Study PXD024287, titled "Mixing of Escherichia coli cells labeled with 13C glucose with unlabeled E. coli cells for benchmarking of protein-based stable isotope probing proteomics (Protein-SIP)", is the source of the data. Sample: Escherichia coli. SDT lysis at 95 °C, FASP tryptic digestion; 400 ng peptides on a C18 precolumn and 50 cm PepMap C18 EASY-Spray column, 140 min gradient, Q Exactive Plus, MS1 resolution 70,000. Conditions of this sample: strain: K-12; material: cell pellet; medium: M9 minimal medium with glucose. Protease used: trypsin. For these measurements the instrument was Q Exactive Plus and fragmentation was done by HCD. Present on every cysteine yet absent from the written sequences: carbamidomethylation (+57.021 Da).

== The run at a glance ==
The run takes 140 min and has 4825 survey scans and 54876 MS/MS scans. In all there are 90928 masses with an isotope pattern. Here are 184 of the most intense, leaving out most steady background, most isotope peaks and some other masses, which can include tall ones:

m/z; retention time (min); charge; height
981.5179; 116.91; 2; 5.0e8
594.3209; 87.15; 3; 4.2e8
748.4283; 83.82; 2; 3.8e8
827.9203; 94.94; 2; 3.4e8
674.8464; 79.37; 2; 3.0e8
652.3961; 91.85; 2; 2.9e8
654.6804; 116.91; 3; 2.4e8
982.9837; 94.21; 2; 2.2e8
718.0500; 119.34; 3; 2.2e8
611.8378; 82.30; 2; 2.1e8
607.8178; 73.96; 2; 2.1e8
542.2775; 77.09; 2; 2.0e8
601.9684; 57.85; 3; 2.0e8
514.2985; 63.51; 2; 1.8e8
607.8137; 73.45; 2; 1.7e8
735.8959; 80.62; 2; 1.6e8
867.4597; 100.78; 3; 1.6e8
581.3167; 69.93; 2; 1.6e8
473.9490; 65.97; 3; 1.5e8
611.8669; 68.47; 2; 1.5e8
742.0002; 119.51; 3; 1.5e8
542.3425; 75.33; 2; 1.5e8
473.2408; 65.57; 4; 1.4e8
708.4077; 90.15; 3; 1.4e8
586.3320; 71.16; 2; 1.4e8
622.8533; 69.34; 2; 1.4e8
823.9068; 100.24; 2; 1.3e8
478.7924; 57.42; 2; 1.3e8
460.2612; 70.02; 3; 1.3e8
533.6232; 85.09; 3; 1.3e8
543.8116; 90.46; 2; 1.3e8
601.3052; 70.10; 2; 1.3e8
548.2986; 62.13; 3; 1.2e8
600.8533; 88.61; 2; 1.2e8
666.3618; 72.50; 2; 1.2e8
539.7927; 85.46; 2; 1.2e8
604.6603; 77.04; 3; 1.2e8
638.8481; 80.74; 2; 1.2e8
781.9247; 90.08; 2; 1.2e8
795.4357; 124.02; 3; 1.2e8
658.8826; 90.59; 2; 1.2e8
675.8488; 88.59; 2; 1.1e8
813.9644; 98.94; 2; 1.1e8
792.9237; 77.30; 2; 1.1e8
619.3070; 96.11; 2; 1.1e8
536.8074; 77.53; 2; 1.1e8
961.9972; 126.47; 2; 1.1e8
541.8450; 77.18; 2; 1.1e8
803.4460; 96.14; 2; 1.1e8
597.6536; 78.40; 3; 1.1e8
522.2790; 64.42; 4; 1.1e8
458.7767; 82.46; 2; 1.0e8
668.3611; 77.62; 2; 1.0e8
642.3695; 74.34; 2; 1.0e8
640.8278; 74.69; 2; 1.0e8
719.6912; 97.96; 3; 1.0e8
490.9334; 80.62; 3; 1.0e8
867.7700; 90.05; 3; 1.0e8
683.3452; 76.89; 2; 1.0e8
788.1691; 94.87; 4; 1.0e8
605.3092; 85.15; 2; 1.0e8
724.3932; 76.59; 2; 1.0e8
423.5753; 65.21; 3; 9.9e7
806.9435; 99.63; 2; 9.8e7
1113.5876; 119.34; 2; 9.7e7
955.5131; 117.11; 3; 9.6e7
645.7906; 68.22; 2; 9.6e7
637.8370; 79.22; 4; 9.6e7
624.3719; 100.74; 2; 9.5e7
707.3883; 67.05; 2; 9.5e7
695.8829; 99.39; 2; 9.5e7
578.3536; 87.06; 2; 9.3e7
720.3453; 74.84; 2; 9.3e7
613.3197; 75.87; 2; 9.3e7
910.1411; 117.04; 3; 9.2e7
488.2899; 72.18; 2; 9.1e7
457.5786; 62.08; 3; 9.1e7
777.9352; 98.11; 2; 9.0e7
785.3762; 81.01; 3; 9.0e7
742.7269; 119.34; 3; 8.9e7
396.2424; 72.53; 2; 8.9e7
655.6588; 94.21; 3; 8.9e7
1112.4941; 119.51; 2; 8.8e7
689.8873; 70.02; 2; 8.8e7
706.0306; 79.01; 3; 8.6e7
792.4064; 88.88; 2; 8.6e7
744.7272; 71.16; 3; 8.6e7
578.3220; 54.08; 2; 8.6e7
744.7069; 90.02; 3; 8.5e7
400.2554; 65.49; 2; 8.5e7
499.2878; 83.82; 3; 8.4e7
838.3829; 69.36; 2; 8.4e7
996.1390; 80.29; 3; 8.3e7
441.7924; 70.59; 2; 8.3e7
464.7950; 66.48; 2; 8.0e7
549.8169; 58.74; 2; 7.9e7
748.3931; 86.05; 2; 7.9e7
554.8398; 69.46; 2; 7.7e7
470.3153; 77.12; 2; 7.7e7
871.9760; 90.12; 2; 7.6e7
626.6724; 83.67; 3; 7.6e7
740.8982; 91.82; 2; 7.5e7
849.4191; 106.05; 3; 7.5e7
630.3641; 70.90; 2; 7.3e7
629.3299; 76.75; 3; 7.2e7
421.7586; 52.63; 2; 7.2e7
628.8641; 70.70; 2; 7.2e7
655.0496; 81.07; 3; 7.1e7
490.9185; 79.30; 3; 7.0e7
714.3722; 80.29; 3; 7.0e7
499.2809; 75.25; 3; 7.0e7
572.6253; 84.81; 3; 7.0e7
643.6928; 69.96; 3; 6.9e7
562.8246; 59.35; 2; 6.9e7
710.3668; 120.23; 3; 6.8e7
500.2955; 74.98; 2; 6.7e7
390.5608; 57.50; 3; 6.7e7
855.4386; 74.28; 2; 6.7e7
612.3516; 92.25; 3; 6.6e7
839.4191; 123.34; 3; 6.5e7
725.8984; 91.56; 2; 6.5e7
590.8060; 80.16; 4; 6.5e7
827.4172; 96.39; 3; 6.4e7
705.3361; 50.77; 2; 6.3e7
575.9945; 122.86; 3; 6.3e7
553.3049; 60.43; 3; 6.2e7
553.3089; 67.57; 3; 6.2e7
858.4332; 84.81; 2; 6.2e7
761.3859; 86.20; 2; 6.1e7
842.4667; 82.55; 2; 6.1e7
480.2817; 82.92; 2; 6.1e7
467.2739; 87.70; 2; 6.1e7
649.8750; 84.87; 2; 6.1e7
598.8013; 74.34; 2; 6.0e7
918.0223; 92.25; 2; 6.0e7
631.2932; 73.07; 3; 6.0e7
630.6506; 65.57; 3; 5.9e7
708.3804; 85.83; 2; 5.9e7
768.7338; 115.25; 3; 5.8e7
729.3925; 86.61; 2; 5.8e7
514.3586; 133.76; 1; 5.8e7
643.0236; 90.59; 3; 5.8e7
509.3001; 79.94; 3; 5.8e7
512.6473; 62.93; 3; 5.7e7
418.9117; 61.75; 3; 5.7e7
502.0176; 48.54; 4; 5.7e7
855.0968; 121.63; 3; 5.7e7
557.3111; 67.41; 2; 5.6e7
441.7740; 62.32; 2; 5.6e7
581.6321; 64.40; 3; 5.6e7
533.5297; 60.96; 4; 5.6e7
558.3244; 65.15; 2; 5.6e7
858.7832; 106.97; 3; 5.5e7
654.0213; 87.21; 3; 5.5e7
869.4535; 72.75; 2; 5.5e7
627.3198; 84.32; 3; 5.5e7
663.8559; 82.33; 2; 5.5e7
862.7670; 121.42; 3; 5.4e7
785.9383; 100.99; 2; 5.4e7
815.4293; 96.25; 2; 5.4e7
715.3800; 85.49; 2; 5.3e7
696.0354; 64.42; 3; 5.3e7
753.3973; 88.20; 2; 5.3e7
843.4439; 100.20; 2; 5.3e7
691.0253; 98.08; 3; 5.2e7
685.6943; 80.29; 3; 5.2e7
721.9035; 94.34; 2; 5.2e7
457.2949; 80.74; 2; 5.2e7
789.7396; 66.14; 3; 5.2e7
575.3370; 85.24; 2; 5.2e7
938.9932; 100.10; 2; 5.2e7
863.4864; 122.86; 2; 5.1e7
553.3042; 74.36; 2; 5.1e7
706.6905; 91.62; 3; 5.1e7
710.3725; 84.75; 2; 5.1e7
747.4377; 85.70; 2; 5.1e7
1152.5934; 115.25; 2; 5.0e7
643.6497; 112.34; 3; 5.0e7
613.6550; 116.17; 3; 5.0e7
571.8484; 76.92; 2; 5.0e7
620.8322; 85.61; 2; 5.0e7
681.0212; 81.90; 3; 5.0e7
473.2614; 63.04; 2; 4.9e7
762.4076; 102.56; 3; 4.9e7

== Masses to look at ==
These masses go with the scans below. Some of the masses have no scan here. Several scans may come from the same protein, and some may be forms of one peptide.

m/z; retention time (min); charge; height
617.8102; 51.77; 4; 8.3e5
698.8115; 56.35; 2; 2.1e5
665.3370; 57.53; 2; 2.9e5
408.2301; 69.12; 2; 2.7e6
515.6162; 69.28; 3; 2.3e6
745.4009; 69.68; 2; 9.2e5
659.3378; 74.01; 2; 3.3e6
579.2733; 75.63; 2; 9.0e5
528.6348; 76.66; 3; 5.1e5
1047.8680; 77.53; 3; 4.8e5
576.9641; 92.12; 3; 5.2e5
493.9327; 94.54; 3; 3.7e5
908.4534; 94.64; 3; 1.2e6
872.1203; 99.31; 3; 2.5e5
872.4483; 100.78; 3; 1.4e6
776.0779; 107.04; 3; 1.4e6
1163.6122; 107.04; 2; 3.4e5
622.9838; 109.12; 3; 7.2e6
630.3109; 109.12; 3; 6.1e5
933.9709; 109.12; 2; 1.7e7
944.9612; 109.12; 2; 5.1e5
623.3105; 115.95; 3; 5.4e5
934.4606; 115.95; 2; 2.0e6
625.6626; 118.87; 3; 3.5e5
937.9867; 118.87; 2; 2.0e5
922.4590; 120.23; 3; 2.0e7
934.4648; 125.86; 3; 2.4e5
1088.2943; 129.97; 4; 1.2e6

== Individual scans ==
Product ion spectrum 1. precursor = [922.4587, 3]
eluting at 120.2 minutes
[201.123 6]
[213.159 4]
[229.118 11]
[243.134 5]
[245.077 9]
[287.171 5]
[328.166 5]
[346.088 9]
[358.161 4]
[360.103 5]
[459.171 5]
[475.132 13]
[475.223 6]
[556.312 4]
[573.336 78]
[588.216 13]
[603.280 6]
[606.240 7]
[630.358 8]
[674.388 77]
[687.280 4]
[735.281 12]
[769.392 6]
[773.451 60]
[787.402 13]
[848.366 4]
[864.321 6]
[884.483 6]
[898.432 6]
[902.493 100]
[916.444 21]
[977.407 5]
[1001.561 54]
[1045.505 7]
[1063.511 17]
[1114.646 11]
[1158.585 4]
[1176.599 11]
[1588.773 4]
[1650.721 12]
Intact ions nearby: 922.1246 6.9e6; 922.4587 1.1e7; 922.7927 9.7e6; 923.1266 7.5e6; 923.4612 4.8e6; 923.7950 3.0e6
Suggested sequence: unassigned

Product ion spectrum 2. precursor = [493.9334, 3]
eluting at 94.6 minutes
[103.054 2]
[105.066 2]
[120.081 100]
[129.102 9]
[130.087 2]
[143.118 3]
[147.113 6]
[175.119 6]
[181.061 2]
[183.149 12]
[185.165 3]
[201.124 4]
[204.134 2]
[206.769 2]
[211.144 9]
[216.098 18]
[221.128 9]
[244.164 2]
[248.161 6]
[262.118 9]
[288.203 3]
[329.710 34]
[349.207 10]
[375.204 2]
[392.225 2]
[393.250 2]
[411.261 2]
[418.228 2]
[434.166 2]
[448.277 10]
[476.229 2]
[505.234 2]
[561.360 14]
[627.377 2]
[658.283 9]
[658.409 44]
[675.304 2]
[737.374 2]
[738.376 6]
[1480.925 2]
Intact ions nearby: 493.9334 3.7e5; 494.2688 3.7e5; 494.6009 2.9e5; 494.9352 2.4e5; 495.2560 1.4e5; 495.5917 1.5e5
Suggested sequence: FNLQDGFPLVTTK (very strong, 99%)
Protein: Thymidylate synthase (thyA, P0A886)
Fragment ions:
  120.081 imm F
  658.409 y6
  329.710 y6^2
  561.360 y5
  183.149 internal-PL-CO
  349.207 y3
  448.277 y4
  262.118 b2
  658.283 b6-NH3
  129.102 y1-H2O
  211.144 internal-PL
  248.161 y2
  147.113 y1
  201.124 internal-VT
  375.204 b3
  130.087 y1-NH3
  675.304 b6
  411.261 internal-PLVT

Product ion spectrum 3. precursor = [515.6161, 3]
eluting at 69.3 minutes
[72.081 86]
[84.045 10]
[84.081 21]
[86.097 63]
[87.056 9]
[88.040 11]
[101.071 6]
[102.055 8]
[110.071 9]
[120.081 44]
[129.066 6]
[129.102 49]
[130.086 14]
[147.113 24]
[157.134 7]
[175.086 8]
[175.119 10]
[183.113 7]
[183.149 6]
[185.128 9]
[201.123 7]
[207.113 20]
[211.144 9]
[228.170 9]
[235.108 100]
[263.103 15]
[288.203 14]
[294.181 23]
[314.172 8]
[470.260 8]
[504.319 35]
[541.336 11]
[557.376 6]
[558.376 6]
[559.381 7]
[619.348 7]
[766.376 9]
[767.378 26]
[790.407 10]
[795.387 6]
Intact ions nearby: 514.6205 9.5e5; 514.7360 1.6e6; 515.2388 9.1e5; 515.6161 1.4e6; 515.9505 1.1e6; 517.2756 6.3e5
Suggested sequence: VKIAEVDGNDPLFK (very strong, 99%)
Protein: Bifunctional aspartokinase/homoserine dehydrogenase 1 (thrA, P00561)
Fragment ions:
  72.081 imm V
  86.097 imm L/I
  129.102 y1-H2O
  120.081 imm F
  504.319 y4
  147.113 y1
  294.181 y2
  84.081 imm K-NH3
  130.086 y1-NH3
  88.040 imm D
  541.336 b5
  84.045 imm E-H2O
  790.407 y7
  211.144 b2-NH3
  228.170 b2
  87.056 imm N
  185.128 internal-IA
  102.055 imm E
  314.172 internal-IAE
  619.348 y5
  157.134 internal-IA-CO

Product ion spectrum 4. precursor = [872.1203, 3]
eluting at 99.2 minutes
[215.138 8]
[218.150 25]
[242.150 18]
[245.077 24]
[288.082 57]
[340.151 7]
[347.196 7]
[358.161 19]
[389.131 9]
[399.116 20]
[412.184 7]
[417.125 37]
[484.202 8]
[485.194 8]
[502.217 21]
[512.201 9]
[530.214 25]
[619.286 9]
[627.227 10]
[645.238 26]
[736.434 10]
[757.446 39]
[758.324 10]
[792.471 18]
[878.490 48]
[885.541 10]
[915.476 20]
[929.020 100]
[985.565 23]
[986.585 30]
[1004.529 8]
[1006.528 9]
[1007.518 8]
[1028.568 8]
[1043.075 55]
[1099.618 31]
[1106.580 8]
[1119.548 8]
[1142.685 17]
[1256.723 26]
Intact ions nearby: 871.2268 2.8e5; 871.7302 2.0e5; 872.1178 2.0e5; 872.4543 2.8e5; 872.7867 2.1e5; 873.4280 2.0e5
Suggested sequence: DGDELDITGDLTLNGVTKPVTLEAK (very strong, 99%)
Protein: Protein YceI (yceI, P0A8X3)
Fragment ions:
  929.020 y18^2
  288.082 b3
  1043.075 y20^2
  878.490 y17^2
  757.446 y7
  417.125 b4
  1099.618 y21^2
  986.585 y9
  645.238 b6
  1256.723 y12
  530.214 b5
  218.150 y2
  245.077 internal-DE
  985.565 y19^2
  502.217 a5
  399.116 b4-H2O
  358.161 internal-DEL
  792.471 y15^2
  1142.685 y11
  885.541 y8
  627.227 b6-H2O
  758.324 b7
  512.201 b5-H2O
  389.131 a4
  215.138 internal-IT
  340.151 internal-DEL-H2O
  347.196 y3

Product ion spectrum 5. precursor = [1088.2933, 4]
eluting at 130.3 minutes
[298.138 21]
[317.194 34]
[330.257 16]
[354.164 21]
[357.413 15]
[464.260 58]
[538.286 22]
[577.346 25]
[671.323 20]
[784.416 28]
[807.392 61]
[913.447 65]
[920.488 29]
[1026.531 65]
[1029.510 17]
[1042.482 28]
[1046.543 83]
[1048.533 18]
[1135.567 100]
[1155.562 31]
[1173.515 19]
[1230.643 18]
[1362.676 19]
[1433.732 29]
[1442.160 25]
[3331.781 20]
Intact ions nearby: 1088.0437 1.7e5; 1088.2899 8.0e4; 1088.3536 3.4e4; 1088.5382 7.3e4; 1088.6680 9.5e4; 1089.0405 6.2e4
Suggested sequence: ELELADIEIEPVLPAEFNAEGDVAAFMANLSQLDDLFAAR with an M+3 precursor (strong, 90%)
Protein: Bifunctional aspartokinase/homoserine dehydrogenase 1 (thrA, P00561)
Fragment ions:
  1135.567 y10
  1026.531 b9
  913.447 b8
  807.392 y7
  464.260 y4
  317.194 y3
  1155.562 b10
  920.488 y8
  1433.732 y13
  784.416 b7
  1442.160 y27^2
  577.346 y5
  538.286 b5-H2O
  354.164 b3-H2O
  298.138 internal-PAE
  671.323 b6
  1362.676 y12
  1048.533 y9
  1230.643 y11-H2O

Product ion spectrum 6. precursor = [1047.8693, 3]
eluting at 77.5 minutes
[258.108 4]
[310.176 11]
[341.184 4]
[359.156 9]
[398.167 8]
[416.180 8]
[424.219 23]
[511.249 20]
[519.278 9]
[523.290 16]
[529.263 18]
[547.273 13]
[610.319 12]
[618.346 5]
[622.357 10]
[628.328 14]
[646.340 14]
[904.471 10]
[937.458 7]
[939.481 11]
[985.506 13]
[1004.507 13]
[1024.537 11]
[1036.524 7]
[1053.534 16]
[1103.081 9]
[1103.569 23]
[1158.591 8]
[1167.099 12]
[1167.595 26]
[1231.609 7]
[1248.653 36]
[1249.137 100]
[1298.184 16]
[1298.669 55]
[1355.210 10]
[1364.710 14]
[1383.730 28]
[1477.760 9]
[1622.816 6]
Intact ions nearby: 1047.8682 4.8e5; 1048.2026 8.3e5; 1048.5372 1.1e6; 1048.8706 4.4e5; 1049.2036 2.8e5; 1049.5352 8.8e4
Suggested sequence: TSSTGLVYQVVEAGKGEAPKDSDTVVVNYK (strong, 90%)
Protein: FKBP-type peptidyl-prolyl cis-trans isomerase FkpA (fkpA, P65765)
Fragment ions:
  1248.653 y23^2
  1167.595 y22^2 13C
  424.219 y3
  529.263 b6-H2O
  523.290 y4
  1298.184 y24^2
  1053.534 y20^2
  1364.710 y12
  628.328 b7-H2O
  646.340 b7
  547.273 b6
  1167.099 y22^2
  310.176 y2
  1024.537 y9
  939.481 y18^2
  622.357 y5
  1103.081 y21^2
  519.278 a6
  359.156 b4-H2O
  1158.591 y22-NH3^2
  416.180 b5-H2O
  1036.524 b10
  937.458 b9
  618.346 a7
  258.108 b3-H2O
  341.184 internal-PKD

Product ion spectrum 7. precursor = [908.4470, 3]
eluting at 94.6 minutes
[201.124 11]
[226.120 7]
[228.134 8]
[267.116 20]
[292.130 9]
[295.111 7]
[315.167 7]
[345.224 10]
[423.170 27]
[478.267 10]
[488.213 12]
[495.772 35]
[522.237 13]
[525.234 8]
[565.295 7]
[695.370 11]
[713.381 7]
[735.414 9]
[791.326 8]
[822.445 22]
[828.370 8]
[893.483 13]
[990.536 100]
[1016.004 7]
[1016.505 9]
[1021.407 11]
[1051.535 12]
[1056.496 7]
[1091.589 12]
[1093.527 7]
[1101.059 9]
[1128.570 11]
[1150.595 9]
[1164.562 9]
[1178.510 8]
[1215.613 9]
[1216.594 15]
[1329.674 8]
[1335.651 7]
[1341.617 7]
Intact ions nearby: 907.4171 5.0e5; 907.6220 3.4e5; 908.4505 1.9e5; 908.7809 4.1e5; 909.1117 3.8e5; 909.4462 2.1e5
Suggested sequence: SLNPLSTPQFDSTDETPASYNLAVR (strong, 90%)
Protein: Serine endoprotease DegS (degS, P0AEE4)
Fragment ions:
  990.536 y9
  495.772 y9^2
  822.445 y7
  893.483 y8
  1091.589 y10
  488.213 internal-PQFD
  201.124 b2
  695.370 b7-H2O
  345.224 y3
  735.414 y6
  228.134 internal-LN
  315.167 b3
  1056.496 y19^2
  1335.651 y12
  713.381 b7
  226.120 internal-PQ

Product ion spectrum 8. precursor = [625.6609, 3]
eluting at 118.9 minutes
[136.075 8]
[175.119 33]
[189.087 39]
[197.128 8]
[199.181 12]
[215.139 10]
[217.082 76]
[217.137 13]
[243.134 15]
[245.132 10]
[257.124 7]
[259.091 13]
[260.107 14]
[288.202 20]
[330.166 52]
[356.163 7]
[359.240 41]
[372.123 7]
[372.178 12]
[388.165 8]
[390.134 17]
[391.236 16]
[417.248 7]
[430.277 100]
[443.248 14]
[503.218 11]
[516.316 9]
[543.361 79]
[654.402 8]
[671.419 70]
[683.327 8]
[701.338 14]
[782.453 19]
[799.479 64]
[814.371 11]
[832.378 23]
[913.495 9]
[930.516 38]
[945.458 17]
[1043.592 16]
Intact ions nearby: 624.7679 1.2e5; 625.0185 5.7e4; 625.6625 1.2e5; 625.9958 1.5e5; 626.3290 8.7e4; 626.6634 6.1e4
Suggested sequence: SELIEEMLMQQLAALR (very strong, 99%)
Protein: Uncharacterized protein YbfE (ybfE, P0AAU8)
Fragment ions:
  430.277 y4
  543.361 y5
  217.082 b2
  671.419 y6
  799.479 y7
  330.166 b3
  359.240 y3
  189.087 a2
  930.516 y8
  175.119 y1
  832.378 b7
  288.202 y2
  782.453 y7-NH3
  390.134 internal-EEM
  945.458 b8
  243.134 internal-EL
  443.248 b4
  701.338 b6
  260.107 internal-MQ
  217.137 internal-ML-CO
  259.091 internal-EE
  372.178 internal-IEE
  814.371 b7-H2O
  503.218 internal-IEEM
  215.139 internal-EL-CO
  245.132 internal-ML
  913.495 y8-NH3
  388.165 internal-MQQ
  683.327 b6-H2O
  372.123 internal-EEM-H2O
  257.124 internal-QQ

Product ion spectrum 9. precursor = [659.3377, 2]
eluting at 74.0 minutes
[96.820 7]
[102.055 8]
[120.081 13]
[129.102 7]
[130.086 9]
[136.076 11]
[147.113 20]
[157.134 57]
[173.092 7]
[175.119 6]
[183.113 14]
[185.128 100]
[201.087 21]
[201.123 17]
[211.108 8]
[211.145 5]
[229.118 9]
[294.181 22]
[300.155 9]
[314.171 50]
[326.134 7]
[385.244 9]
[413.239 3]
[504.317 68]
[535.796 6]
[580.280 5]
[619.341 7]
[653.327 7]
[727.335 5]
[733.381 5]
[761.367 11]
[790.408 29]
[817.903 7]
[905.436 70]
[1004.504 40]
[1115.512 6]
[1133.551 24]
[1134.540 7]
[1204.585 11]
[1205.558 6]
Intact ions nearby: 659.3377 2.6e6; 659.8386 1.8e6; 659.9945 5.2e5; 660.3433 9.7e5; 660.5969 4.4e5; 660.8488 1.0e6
Against scan 3, the neutral mass is about 227.17 Da lighter. Recurring here: scan 3's y1, y2, y4, y5 and y7. Shifted by that mass: that scan's b5 to 314.171 (b3 here).
Suggested sequence: IAEVDGNDPLFK (very strong, 99%)
Protein: Bifunctional aspartokinase/homoserine dehydrogenase 1 (thrA, P00561)
Fragment ions:
  185.128 b2
  905.436 y8
  504.317 y4
  157.134 a2
  314.171 b3
  1004.504 y9
  790.408 y7
  1133.551 y10
  294.181 y2
  201.087 internal-AE
  147.113 y1
  201.123 internal-EV-CO
  120.081 imm F
  1204.585 y11
  229.118 internal-EV
  300.155 internal-AEV
  130.086 y1-NH3
  385.244 a4
  102.055 imm E
  211.108 internal-EV-H2O
  619.341 y5
  173.092 internal-AE-CO
  129.102 y1-H2O
  733.381 y6
  211.145 internal-PL
  413.239 b4

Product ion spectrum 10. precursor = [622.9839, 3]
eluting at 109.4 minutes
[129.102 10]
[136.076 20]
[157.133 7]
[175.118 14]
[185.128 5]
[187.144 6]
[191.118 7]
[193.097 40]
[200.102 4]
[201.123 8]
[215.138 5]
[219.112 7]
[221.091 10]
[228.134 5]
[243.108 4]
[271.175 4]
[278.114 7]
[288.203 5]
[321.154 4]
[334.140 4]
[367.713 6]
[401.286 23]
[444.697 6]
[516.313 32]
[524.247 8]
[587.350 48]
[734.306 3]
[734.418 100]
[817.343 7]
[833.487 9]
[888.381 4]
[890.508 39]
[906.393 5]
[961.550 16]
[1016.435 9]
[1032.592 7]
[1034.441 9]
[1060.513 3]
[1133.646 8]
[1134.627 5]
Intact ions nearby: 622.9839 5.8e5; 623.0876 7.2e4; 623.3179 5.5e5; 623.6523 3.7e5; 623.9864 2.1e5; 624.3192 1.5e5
Suggested sequence: GYGAGNDVTAAGVFADLLR (very strong, 99%)
Protein: Bifunctional aspartokinase/homoserine dehydrogenase 1 (thrA, P00561)
Fragment ions:
  734.418 y6
  587.350 y5
  193.097 a2
  890.508 y8
  516.313 y4
  401.286 y3
  136.076 imm Y
  961.550 y9
  175.118 y1
  221.091 b2
  1016.435 b12-H2O
  1034.441 b12
  833.487 y7
  201.123 internal-VT
  219.112 internal-FA
  817.343 b9-H2O
  191.118 internal-FA-CO
  1032.592 y10
  278.114 b3
  367.713 y6^2
  906.393 b10
  228.134 internal-AGV
  288.203 y2
  334.140 internal-FAD
  888.381 b10-H2O
  271.175 y2-NH3
  243.108 internal-AGN
  200.102 internal-AAG
  734.306 b8

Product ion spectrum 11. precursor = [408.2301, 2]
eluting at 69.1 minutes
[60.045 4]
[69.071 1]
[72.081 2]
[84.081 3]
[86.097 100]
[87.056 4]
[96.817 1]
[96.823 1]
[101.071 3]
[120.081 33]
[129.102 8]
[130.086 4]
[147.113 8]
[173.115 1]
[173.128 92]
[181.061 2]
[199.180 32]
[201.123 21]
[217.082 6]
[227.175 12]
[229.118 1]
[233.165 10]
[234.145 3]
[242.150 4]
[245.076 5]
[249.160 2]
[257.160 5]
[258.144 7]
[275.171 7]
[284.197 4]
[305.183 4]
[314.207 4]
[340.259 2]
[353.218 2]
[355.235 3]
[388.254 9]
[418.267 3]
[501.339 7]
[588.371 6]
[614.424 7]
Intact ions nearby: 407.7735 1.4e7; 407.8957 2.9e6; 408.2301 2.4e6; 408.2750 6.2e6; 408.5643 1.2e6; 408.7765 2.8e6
Suggested sequence: LSPEELK (weak, 60%)
Protein: Exported protein YdbA (ydbA, P33666), if the peptide is right
Fragment ions:
  86.097 imm L/I
  173.128 a2
  201.123 b2
  129.102 y1-H2O
  147.113 y1
  130.086 y1-NH3
  60.045 imm S
  84.081 imm K-NH3
Another precursor seems to contribute: SLLLLQK (2+), giving y2 275.171, b3 314.207, y3 388.254, y4 501.339, y5 614.424

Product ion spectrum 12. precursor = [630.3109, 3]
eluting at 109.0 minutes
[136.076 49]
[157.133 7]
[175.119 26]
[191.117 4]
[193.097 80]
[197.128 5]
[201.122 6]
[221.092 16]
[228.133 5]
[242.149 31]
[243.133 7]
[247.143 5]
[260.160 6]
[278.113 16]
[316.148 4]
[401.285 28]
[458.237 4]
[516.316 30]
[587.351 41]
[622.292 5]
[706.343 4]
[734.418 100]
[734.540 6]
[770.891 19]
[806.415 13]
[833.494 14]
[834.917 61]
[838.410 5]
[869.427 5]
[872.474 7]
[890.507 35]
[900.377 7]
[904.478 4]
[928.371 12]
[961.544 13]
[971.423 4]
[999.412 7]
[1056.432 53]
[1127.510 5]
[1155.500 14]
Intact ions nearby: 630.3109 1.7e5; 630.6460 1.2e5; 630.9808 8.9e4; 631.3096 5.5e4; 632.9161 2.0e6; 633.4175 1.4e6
Relative to scan 10, this peptide measures about 21.98 Da heavier. The peaks in common include that scan's y1, y3, y4, y5, y6, y7, y8 and y9. Moved by the same mass: that scan's b10 to 928.371, b12 to 1056.432.
Suggested sequence: GYGAGNDVTAAGVFADLLR with a sodium ion in place of a proton (+21.982 Da) (unlocalised) (strong, 90%)
Protein: Bifunctional aspartokinase/homoserine dehydrogenase 1 (thrA, P00561)
Fragment ions:
  734.418 y6
  193.097 a2
  834.917 y17^2
  1056.432 b12
  136.076 imm Y
  587.351 y5
  890.507 y8
  516.316 y4
  401.285 y3
  175.119 y1
  770.891 y15^2
  278.113 b3
  221.092 b2
  1155.500 b13
  833.494 y7
  806.415 y16^2
  961.544 y9
  928.371 b10
  900.377 a10
  999.412 b11
  201.122 internal-VT
  247.143 internal-VF
  228.133 internal-AGV
  1127.510 a13
  971.423 a11

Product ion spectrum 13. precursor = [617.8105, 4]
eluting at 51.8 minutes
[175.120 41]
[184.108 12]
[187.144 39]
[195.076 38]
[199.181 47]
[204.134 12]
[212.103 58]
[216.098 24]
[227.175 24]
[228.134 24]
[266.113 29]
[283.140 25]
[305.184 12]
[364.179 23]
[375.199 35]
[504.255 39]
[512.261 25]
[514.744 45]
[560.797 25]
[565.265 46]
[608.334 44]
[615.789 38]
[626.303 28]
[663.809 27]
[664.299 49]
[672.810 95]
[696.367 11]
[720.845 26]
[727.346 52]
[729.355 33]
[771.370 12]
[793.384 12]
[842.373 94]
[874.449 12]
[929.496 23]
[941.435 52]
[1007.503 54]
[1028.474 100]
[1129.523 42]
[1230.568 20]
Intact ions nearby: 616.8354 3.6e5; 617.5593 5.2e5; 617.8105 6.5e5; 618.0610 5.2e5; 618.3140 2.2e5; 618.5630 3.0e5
Suggested sequence: NPAADKVNVTINTTSVDTNHAER with an M+1 precursor (very strong, 99%)
Protein: Protein YceI (yceI, P0A8X3)
Fragment ions:
  1028.474 y9
  672.810 y12^2
  842.373 y7
  212.103 b2
  727.346 y6
  941.435 y8
  664.299 y12-NH3^2
  565.265 y10^2
  514.744 y9^2
  1129.523 y10
  175.120 y1
  195.076 b2-NH3
  615.789 y11^2
  375.199 y3
  729.355 y13^2
  266.113 b3-NH3
  626.303 y5
  663.809 y12-H2O^2
  720.845 y13-NH3^2
  512.261 y4
  283.140 b3
  228.134 internal-IN
  216.098 internal-NT
  364.179 y6^2
  1230.568 y11
  771.370 y14-NH3^2
  184.108 a2
  793.384 b8-NH3
  696.367 b7

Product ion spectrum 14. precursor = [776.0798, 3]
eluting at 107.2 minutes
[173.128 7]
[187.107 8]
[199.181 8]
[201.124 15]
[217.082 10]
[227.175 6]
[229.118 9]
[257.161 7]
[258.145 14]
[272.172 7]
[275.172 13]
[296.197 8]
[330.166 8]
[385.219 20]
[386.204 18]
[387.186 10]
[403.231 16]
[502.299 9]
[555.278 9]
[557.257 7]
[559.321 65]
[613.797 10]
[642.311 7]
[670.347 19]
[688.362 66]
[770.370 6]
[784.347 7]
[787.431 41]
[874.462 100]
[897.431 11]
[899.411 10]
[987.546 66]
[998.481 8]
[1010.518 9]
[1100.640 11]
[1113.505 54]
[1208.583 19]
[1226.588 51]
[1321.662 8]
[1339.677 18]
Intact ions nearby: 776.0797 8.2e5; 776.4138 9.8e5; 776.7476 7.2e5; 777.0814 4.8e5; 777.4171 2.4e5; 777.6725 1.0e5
Suggested sequence: TDLGPASQEVDLIISVEGVQQK (very strong, 99%)
Protein: Protein YceI (yceI, P0A8X3)
Fragment ions:
  874.462 y8
  987.546 y9
  688.362 y6
  559.321 y5
  1113.505 b11
  1226.588 b12
  787.431 y7
  385.219 y3-H2O
  670.347 y6-H2O
  1208.583 b12-H2O
  386.204 y3-NH3
  1339.677 b13
  403.231 y3
  201.124 internal-IS
  258.145 y2-NH3
  275.172 y2
  1100.640 y10
  899.411 b9
  387.186 b4
  217.082 b2
  555.278 b6
  502.299 y4
  229.118 internal-DL
  199.181 internal-LI-CO
  998.481 b10
  1321.662 b13-H2O
  330.166 b3
  187.107 internal-SV
  173.128 internal-IS-CO
  642.311 b7
  257.161 y2-H2O
  227.175 internal-LI
  770.370 b8

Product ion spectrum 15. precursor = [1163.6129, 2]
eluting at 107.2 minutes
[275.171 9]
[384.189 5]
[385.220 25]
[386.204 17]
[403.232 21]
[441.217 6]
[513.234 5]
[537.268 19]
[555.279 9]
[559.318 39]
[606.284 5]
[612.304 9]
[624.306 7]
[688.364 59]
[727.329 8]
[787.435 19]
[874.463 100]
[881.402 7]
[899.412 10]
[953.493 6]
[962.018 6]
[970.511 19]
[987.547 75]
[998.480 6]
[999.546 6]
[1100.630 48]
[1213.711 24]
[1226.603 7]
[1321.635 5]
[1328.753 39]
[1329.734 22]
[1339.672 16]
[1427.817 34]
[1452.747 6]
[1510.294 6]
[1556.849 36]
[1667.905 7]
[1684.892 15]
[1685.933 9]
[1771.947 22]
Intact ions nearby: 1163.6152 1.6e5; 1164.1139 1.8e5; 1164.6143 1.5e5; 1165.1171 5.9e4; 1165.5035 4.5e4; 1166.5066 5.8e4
Same neutral mass as scan 14, at another charge and at about the same time. Recurring here: scan 14's y2, y3, y5, y6, y7, y8, y9 and y10.
Suggested sequence: TDLGPASQEVDLIISVEGVQQK (very strong, 99%)
Protein: Protein YceI (yceI, P0A8X3)
Fragment ions:
  874.463 y8
  987.547 y9
  688.364 y6
  1100.630 y10
  559.318 y5
  1328.753 y12
  1556.849 y14
  1427.817 y13
  385.220 y3-H2O
  1213.711 y11
  1771.947 y16
  403.232 y3
  970.511 y18^2
  537.268 b6-H2O
  787.435 y7
  386.204 y3-NH3
  1339.672 b13
  1684.892 y15
  899.412 b9
  555.279 b6
  275.171 y2
  1226.603 b12
  1667.905 y15-NH3
  881.402 b9-H2O
  624.306 b7-H2O
  998.480 b10
  1452.747 b14
  962.018 y18-NH3^2
  513.234 internal-PASQE
  384.189 internal-PASQ

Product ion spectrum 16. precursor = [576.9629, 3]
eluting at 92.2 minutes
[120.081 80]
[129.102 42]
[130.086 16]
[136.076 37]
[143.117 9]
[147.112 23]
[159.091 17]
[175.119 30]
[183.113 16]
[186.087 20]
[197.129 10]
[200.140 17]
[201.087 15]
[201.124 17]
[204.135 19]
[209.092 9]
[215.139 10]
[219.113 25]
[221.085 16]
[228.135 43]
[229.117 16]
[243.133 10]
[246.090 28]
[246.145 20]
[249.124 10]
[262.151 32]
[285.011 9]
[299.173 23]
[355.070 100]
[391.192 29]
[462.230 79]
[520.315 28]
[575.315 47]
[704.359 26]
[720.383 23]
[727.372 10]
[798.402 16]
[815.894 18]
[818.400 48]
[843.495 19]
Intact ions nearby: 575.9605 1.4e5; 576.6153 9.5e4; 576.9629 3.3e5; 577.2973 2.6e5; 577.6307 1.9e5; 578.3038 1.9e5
Suggested sequence: LNAEAVEALNELAESR (very strong, 99%)
Protein: Uncharacterized protein YbfE (ybfE, P0AAU8)
Fragment ions:
  462.230 y4
  818.400 y7
  575.315 y5
  228.135 b2
  262.151 y2
  175.119 y1
  391.192 y3
  704.359 y6
  299.173 b3
  200.140 a2
  798.402 b8

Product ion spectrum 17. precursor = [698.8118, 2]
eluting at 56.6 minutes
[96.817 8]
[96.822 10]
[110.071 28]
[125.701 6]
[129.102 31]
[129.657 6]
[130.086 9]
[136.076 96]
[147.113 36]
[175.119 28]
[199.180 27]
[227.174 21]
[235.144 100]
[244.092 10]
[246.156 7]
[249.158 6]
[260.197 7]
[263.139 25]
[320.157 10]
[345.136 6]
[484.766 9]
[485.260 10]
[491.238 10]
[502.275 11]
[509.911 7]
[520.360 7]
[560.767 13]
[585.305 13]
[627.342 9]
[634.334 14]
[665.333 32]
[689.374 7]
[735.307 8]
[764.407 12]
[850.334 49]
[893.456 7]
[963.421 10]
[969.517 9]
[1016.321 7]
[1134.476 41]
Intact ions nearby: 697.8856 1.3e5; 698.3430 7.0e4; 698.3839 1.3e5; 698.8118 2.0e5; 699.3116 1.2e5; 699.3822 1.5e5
Suggested sequence: YVGNIDEDGVCR (very strong, 99%)
Protein: Bifunctional aspartokinase/homoserine dehydrogenase 1 (thrA, P00561)
Fragment ions:
  235.144 a2
  136.076 imm Y
  850.334 y7
  1134.476 y10
  175.119 y1
  263.139 b2
  320.157 b3
  491.238 y4
  963.421 b9
  735.307 y6

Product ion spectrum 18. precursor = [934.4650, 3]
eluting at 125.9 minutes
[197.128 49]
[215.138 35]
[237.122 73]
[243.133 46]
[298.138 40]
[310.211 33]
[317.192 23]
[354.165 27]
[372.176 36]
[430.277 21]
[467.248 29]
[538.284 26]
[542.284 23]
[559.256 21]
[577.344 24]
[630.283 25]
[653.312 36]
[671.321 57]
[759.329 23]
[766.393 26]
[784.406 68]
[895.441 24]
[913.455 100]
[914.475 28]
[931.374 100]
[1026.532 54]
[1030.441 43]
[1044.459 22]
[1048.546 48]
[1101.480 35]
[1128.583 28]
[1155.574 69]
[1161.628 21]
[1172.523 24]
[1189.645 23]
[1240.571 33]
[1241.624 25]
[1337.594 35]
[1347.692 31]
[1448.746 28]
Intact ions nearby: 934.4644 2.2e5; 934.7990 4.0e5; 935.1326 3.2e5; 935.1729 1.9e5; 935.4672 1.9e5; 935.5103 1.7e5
Suggested sequence: ELELADIEIEPVLPAEFNAEGDVAAF (strong, 90%)
Protein: Bifunctional aspartokinase/homoserine dehydrogenase 1 (thrA, P00561)
Fragment ions:
  913.455 b8
  237.122 y2
  1155.574 b10
  784.406 b7
  671.321 b6
  1026.532 b9
  197.128 internal-PV
  243.133 b2
  298.138 internal-PAE
  653.312 b6-H2O
  372.176 b3
  1337.594 y13
  215.138 a2
  310.211 internal-PVL
  467.248 b4-H2O
  354.165 b3-H2O
  766.393 b7-H2O
  538.284 b5-H2O
  630.283 internal-PAEFNA
  895.441 b8-H2O

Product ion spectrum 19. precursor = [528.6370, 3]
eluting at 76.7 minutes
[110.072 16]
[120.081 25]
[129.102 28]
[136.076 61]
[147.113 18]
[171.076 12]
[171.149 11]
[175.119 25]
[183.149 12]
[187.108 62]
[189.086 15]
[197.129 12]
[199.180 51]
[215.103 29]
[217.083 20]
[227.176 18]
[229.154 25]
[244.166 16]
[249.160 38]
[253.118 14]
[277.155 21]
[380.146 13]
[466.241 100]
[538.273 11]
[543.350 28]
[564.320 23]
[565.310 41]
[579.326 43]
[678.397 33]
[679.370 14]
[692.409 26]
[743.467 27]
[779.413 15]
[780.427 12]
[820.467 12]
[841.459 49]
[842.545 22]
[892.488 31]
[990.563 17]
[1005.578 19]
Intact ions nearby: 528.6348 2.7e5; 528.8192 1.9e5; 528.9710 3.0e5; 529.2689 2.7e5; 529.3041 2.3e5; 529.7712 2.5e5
Suggested sequence: LLTEHGIQLLGYAR (very strong, 99%)
Protein: Probable HTH-type transcriptional regulator LrhA (lrhA, Q8VWE6)
Fragment ions:
  466.241 y4
  136.076 imm Y
  199.180 a2
  579.326 y5
  892.488 b8
  692.409 y6
  175.119 y1
  564.320 y10^2
  1005.578 b9
  227.176 b2
  110.072 imm H
  679.370 y12^2
  820.467 y7

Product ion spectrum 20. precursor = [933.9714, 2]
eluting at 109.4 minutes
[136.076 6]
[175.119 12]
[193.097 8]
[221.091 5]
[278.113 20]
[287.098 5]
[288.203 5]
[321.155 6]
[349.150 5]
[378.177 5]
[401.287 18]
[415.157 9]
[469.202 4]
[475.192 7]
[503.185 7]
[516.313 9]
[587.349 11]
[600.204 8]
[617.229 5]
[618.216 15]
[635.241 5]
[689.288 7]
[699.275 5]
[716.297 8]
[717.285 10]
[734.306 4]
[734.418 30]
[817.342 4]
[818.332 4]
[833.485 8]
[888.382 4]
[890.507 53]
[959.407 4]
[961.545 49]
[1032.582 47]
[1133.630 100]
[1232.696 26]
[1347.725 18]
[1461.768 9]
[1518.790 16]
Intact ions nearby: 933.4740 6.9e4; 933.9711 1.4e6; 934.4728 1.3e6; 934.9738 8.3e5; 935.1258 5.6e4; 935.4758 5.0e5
Same neutral mass as scan 10, in a different charge state and at about the same time. The peaks in common include that scan's y3, y4, y5, y6, y7, y8, y9 and y10.
Suggested sequence: GYGAGNDVTAAGVFADLLR (very strong, 99%)
Protein: Bifunctional aspartokinase/homoserine dehydrogenase 1 (thrA, P00561)
Fragment ions:
  1133.630 y11
  890.507 y8
  961.545 y9
  1032.582 y10
  734.418 y6
  1232.696 y12
  278.113 b3
  401.287 y3
  1347.725 y13
  1518.790 y15
  618.216 b7-NH3
  175.119 y1
  587.349 y5
  717.285 b8-NH3
  516.313 y4
  1461.768 y14
  833.485 y7
  193.097 a2
  716.297 b8-H2O
  503.185 b6-NH3
  321.155 a4
  136.076 imm Y
  221.091 b2
  635.241 b7
  287.098 internal-GND
  288.203 y2
  349.150 b4
  617.229 b7-H2O
  734.306 b8
  818.332 b9-NH3
  817.342 b9-H2O
  888.382 b10-H2O

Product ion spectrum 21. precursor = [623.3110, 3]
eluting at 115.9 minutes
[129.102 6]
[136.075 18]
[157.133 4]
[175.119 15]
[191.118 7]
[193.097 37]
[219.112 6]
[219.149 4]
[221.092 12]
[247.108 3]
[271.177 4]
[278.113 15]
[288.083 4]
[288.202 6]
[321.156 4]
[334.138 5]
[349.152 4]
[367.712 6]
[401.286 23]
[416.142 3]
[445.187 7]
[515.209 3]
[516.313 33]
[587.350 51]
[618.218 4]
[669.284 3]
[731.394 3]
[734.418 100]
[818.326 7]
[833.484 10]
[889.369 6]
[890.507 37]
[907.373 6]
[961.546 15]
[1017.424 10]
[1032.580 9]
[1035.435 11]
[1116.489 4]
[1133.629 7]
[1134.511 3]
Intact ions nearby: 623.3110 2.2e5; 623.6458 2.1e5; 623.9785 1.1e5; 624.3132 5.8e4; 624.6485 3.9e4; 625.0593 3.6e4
Compared with scan 10, the neutral mass is about 0.98 Da heavier. The peaks in common include that scan's y4, y5, y6, y6^2, y7, y8, y9 and y10. Moved by the same mass: that scan's b10 to 907.373, b12 to 1035.435.
Suggested sequence: GYGAGN(+0.98)DVTAAGVFADLLR (strong, 95%)
Protein: Bifunctional aspartokinase/homoserine dehydrogenase 1 (thrA, P00561)
Fragment ions:
  734.418 y6
  587.350 y5
  193.097 a2
  890.507 y8
  516.313 y4
  401.286 y3
  136.075 imm Y
  278.113 b3
  961.546 y9
  175.119 y1
  221.092 b2
  1035.435 b12
  1017.424 b12-H2O
  833.484 y7
  1032.580 y10
  1133.629 y11
  191.118 internal-FA-CO
  818.326 b9-H2O
  219.112 internal-FA
  288.202 y2
  907.373 b10
  889.369 b10-H2O
  367.712 y6^2
  334.138 internal-FAD
  321.156 a4
  288.083 internal-GN(+0.98)D
  349.152 b4
  1116.489 b13-H2O
  271.177 y2-NH3
  618.218 b7-H2O
  1134.511 b13

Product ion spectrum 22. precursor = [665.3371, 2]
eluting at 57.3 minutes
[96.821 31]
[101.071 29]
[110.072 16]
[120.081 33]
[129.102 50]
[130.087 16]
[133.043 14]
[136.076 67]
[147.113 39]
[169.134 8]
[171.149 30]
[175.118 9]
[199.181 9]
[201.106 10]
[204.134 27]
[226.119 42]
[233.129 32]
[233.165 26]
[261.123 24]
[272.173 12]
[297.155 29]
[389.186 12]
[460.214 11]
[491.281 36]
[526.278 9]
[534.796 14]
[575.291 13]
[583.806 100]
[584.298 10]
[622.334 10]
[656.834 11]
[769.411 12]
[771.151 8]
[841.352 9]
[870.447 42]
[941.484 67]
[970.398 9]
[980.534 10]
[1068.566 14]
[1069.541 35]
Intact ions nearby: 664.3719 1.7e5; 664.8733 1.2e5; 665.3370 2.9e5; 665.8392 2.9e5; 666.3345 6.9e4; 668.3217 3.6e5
Suggested sequence: YPQATFTSTSVK (very strong, 99%)
Protein: Protein YceI (yceI, P0A8X3)
Fragment ions:
  583.806 y11^2
  941.484 y9
  136.076 imm Y
  129.102 y1-H2O
  226.119 internal-PQ
  870.447 y8
  147.113 y1
  1069.541 y10
  120.081 imm F
  233.129 a2
  101.071 imm Q
  297.155 internal-PQA
  261.123 b2
  130.087 y1-NH3
  575.291 y11-NH3^2
  769.411 y7
  389.186 b3
  460.214 b4
  656.834 precursor-NH3^2
  622.334 y6
  526.278 y10-H2O^2

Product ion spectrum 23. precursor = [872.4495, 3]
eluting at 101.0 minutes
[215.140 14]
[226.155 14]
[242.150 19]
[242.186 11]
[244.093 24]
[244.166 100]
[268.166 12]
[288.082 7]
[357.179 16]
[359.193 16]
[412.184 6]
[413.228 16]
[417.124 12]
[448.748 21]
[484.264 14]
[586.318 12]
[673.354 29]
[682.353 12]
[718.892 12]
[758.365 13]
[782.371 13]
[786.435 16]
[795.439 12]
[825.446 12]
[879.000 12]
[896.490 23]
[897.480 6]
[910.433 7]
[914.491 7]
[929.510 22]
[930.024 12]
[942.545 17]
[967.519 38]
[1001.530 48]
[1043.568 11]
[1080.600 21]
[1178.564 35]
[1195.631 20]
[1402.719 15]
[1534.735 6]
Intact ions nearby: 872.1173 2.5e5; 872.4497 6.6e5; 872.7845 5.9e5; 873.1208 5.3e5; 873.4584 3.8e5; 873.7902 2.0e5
Suggested sequence: DGDELDITGDLTLN(+0.98)GVTKPVTLEAK (weak, 40%)
Protein: Protein YceI (yceI, P0A8X3), if the peptide is right
Fragment ions:
  929.510 y18^2
  417.124 b4
  1043.568 y20^2
  288.082 b3

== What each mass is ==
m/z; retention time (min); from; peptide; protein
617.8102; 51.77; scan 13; NPAADKVNVTINTTSVDTNHAER with an M+1 precursor; yceI
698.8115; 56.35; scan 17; YVGNIDEDGVCR; thrA
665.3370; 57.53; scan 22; YPQATFTSTSVK; yceI
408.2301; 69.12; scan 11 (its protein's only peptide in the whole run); LSPEELK (uncertain); ydbA, if the peptide is right (rests on one peptide)
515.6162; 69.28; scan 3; VKIAEVDGNDPLFK; thrA
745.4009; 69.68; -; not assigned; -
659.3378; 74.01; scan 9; IAEVDGNDPLFK; thrA
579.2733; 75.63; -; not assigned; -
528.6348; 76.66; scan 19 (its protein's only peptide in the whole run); LLTEHGIQLLGYAR; lrhA (rests on one peptide)
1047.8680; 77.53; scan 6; TSSTGLVYQVVEAGKGEAPKDSDTVVVNYK; fkpA
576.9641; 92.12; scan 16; LNAEAVEALNELAESR; ybfE
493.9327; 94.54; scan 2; FNLQDGFPLVTTK; thyA
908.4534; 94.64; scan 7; SLNPLSTPQFDSTDETPASYNLAVR; degS
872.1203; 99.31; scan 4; DGDELDITGDLTLNGVTKPVTLEAK; yceI
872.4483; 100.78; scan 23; DGDELDITGDLTLN(+0.98)GVTKPVTLEAK (only a guess); yceI, if the peptide is right
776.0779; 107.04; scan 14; TDLGPASQEVDLIISVEGVQQK; yceI
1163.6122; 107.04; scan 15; TDLGPASQEVDLIISVEGVQQK; yceI
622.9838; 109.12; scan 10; GYGAGNDVTAAGVFADLLR; thrA
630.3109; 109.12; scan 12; GYGAGNDVTAAGVFADLLR and a sodium ion in place of a proton (+21.982 Da), position not fixed by the fragments; thrA
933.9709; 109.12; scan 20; GYGAGNDVTAAGVFADLLR; thrA
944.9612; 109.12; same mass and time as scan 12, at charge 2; GYGAGNDVTAAGVFADLLR and a sodium ion in place of a proton (+21.982 Da), position not fixed by the fragments; thrA
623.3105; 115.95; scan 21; GYGAGN(+0.98)DVTAAGVFADLLR; thrA
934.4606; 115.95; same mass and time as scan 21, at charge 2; GYGAGN(+0.98)DVTAAGVFADLLR; thrA
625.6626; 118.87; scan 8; SELIEEMLMQQLAALR; ybfE
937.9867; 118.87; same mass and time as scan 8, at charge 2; SELIEEMLMQQLAALR; ybfE
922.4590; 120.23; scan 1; not assigned; -
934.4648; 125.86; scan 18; ELELADIEIEPVLPAEFNAEGDVAAF; thrA
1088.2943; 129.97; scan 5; ELELADIEIEPVLPAEFNAEGDVAAFMANLSQLDDLFAAR with an M+3 precursor; thrA

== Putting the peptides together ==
- Scans 3, 5, 9, 10, 12, 17, 18, 20 and 21: 6 peptides of Bifunctional aspartokinase/homoserine dehydrogenase 1 (thrA, P00561). These scans cover residues 693-732, 745-770 and 794-812 of its 820 residues.
- Scans 4, 13, 14, 15 and 22: 4 peptides of Protein YceI (yceI, P0A8X3). These scans cover residues 65-87, 102-113, 115-139 and 170-191 of its 191 residues. Scan 23 may belong here too.
- Scans 8 and 16: 2 peptides of Uncharacterized protein YbfE (ybfE, P0AAU8). These scans cover residues 57-72 and 77-92 of its 97 residues.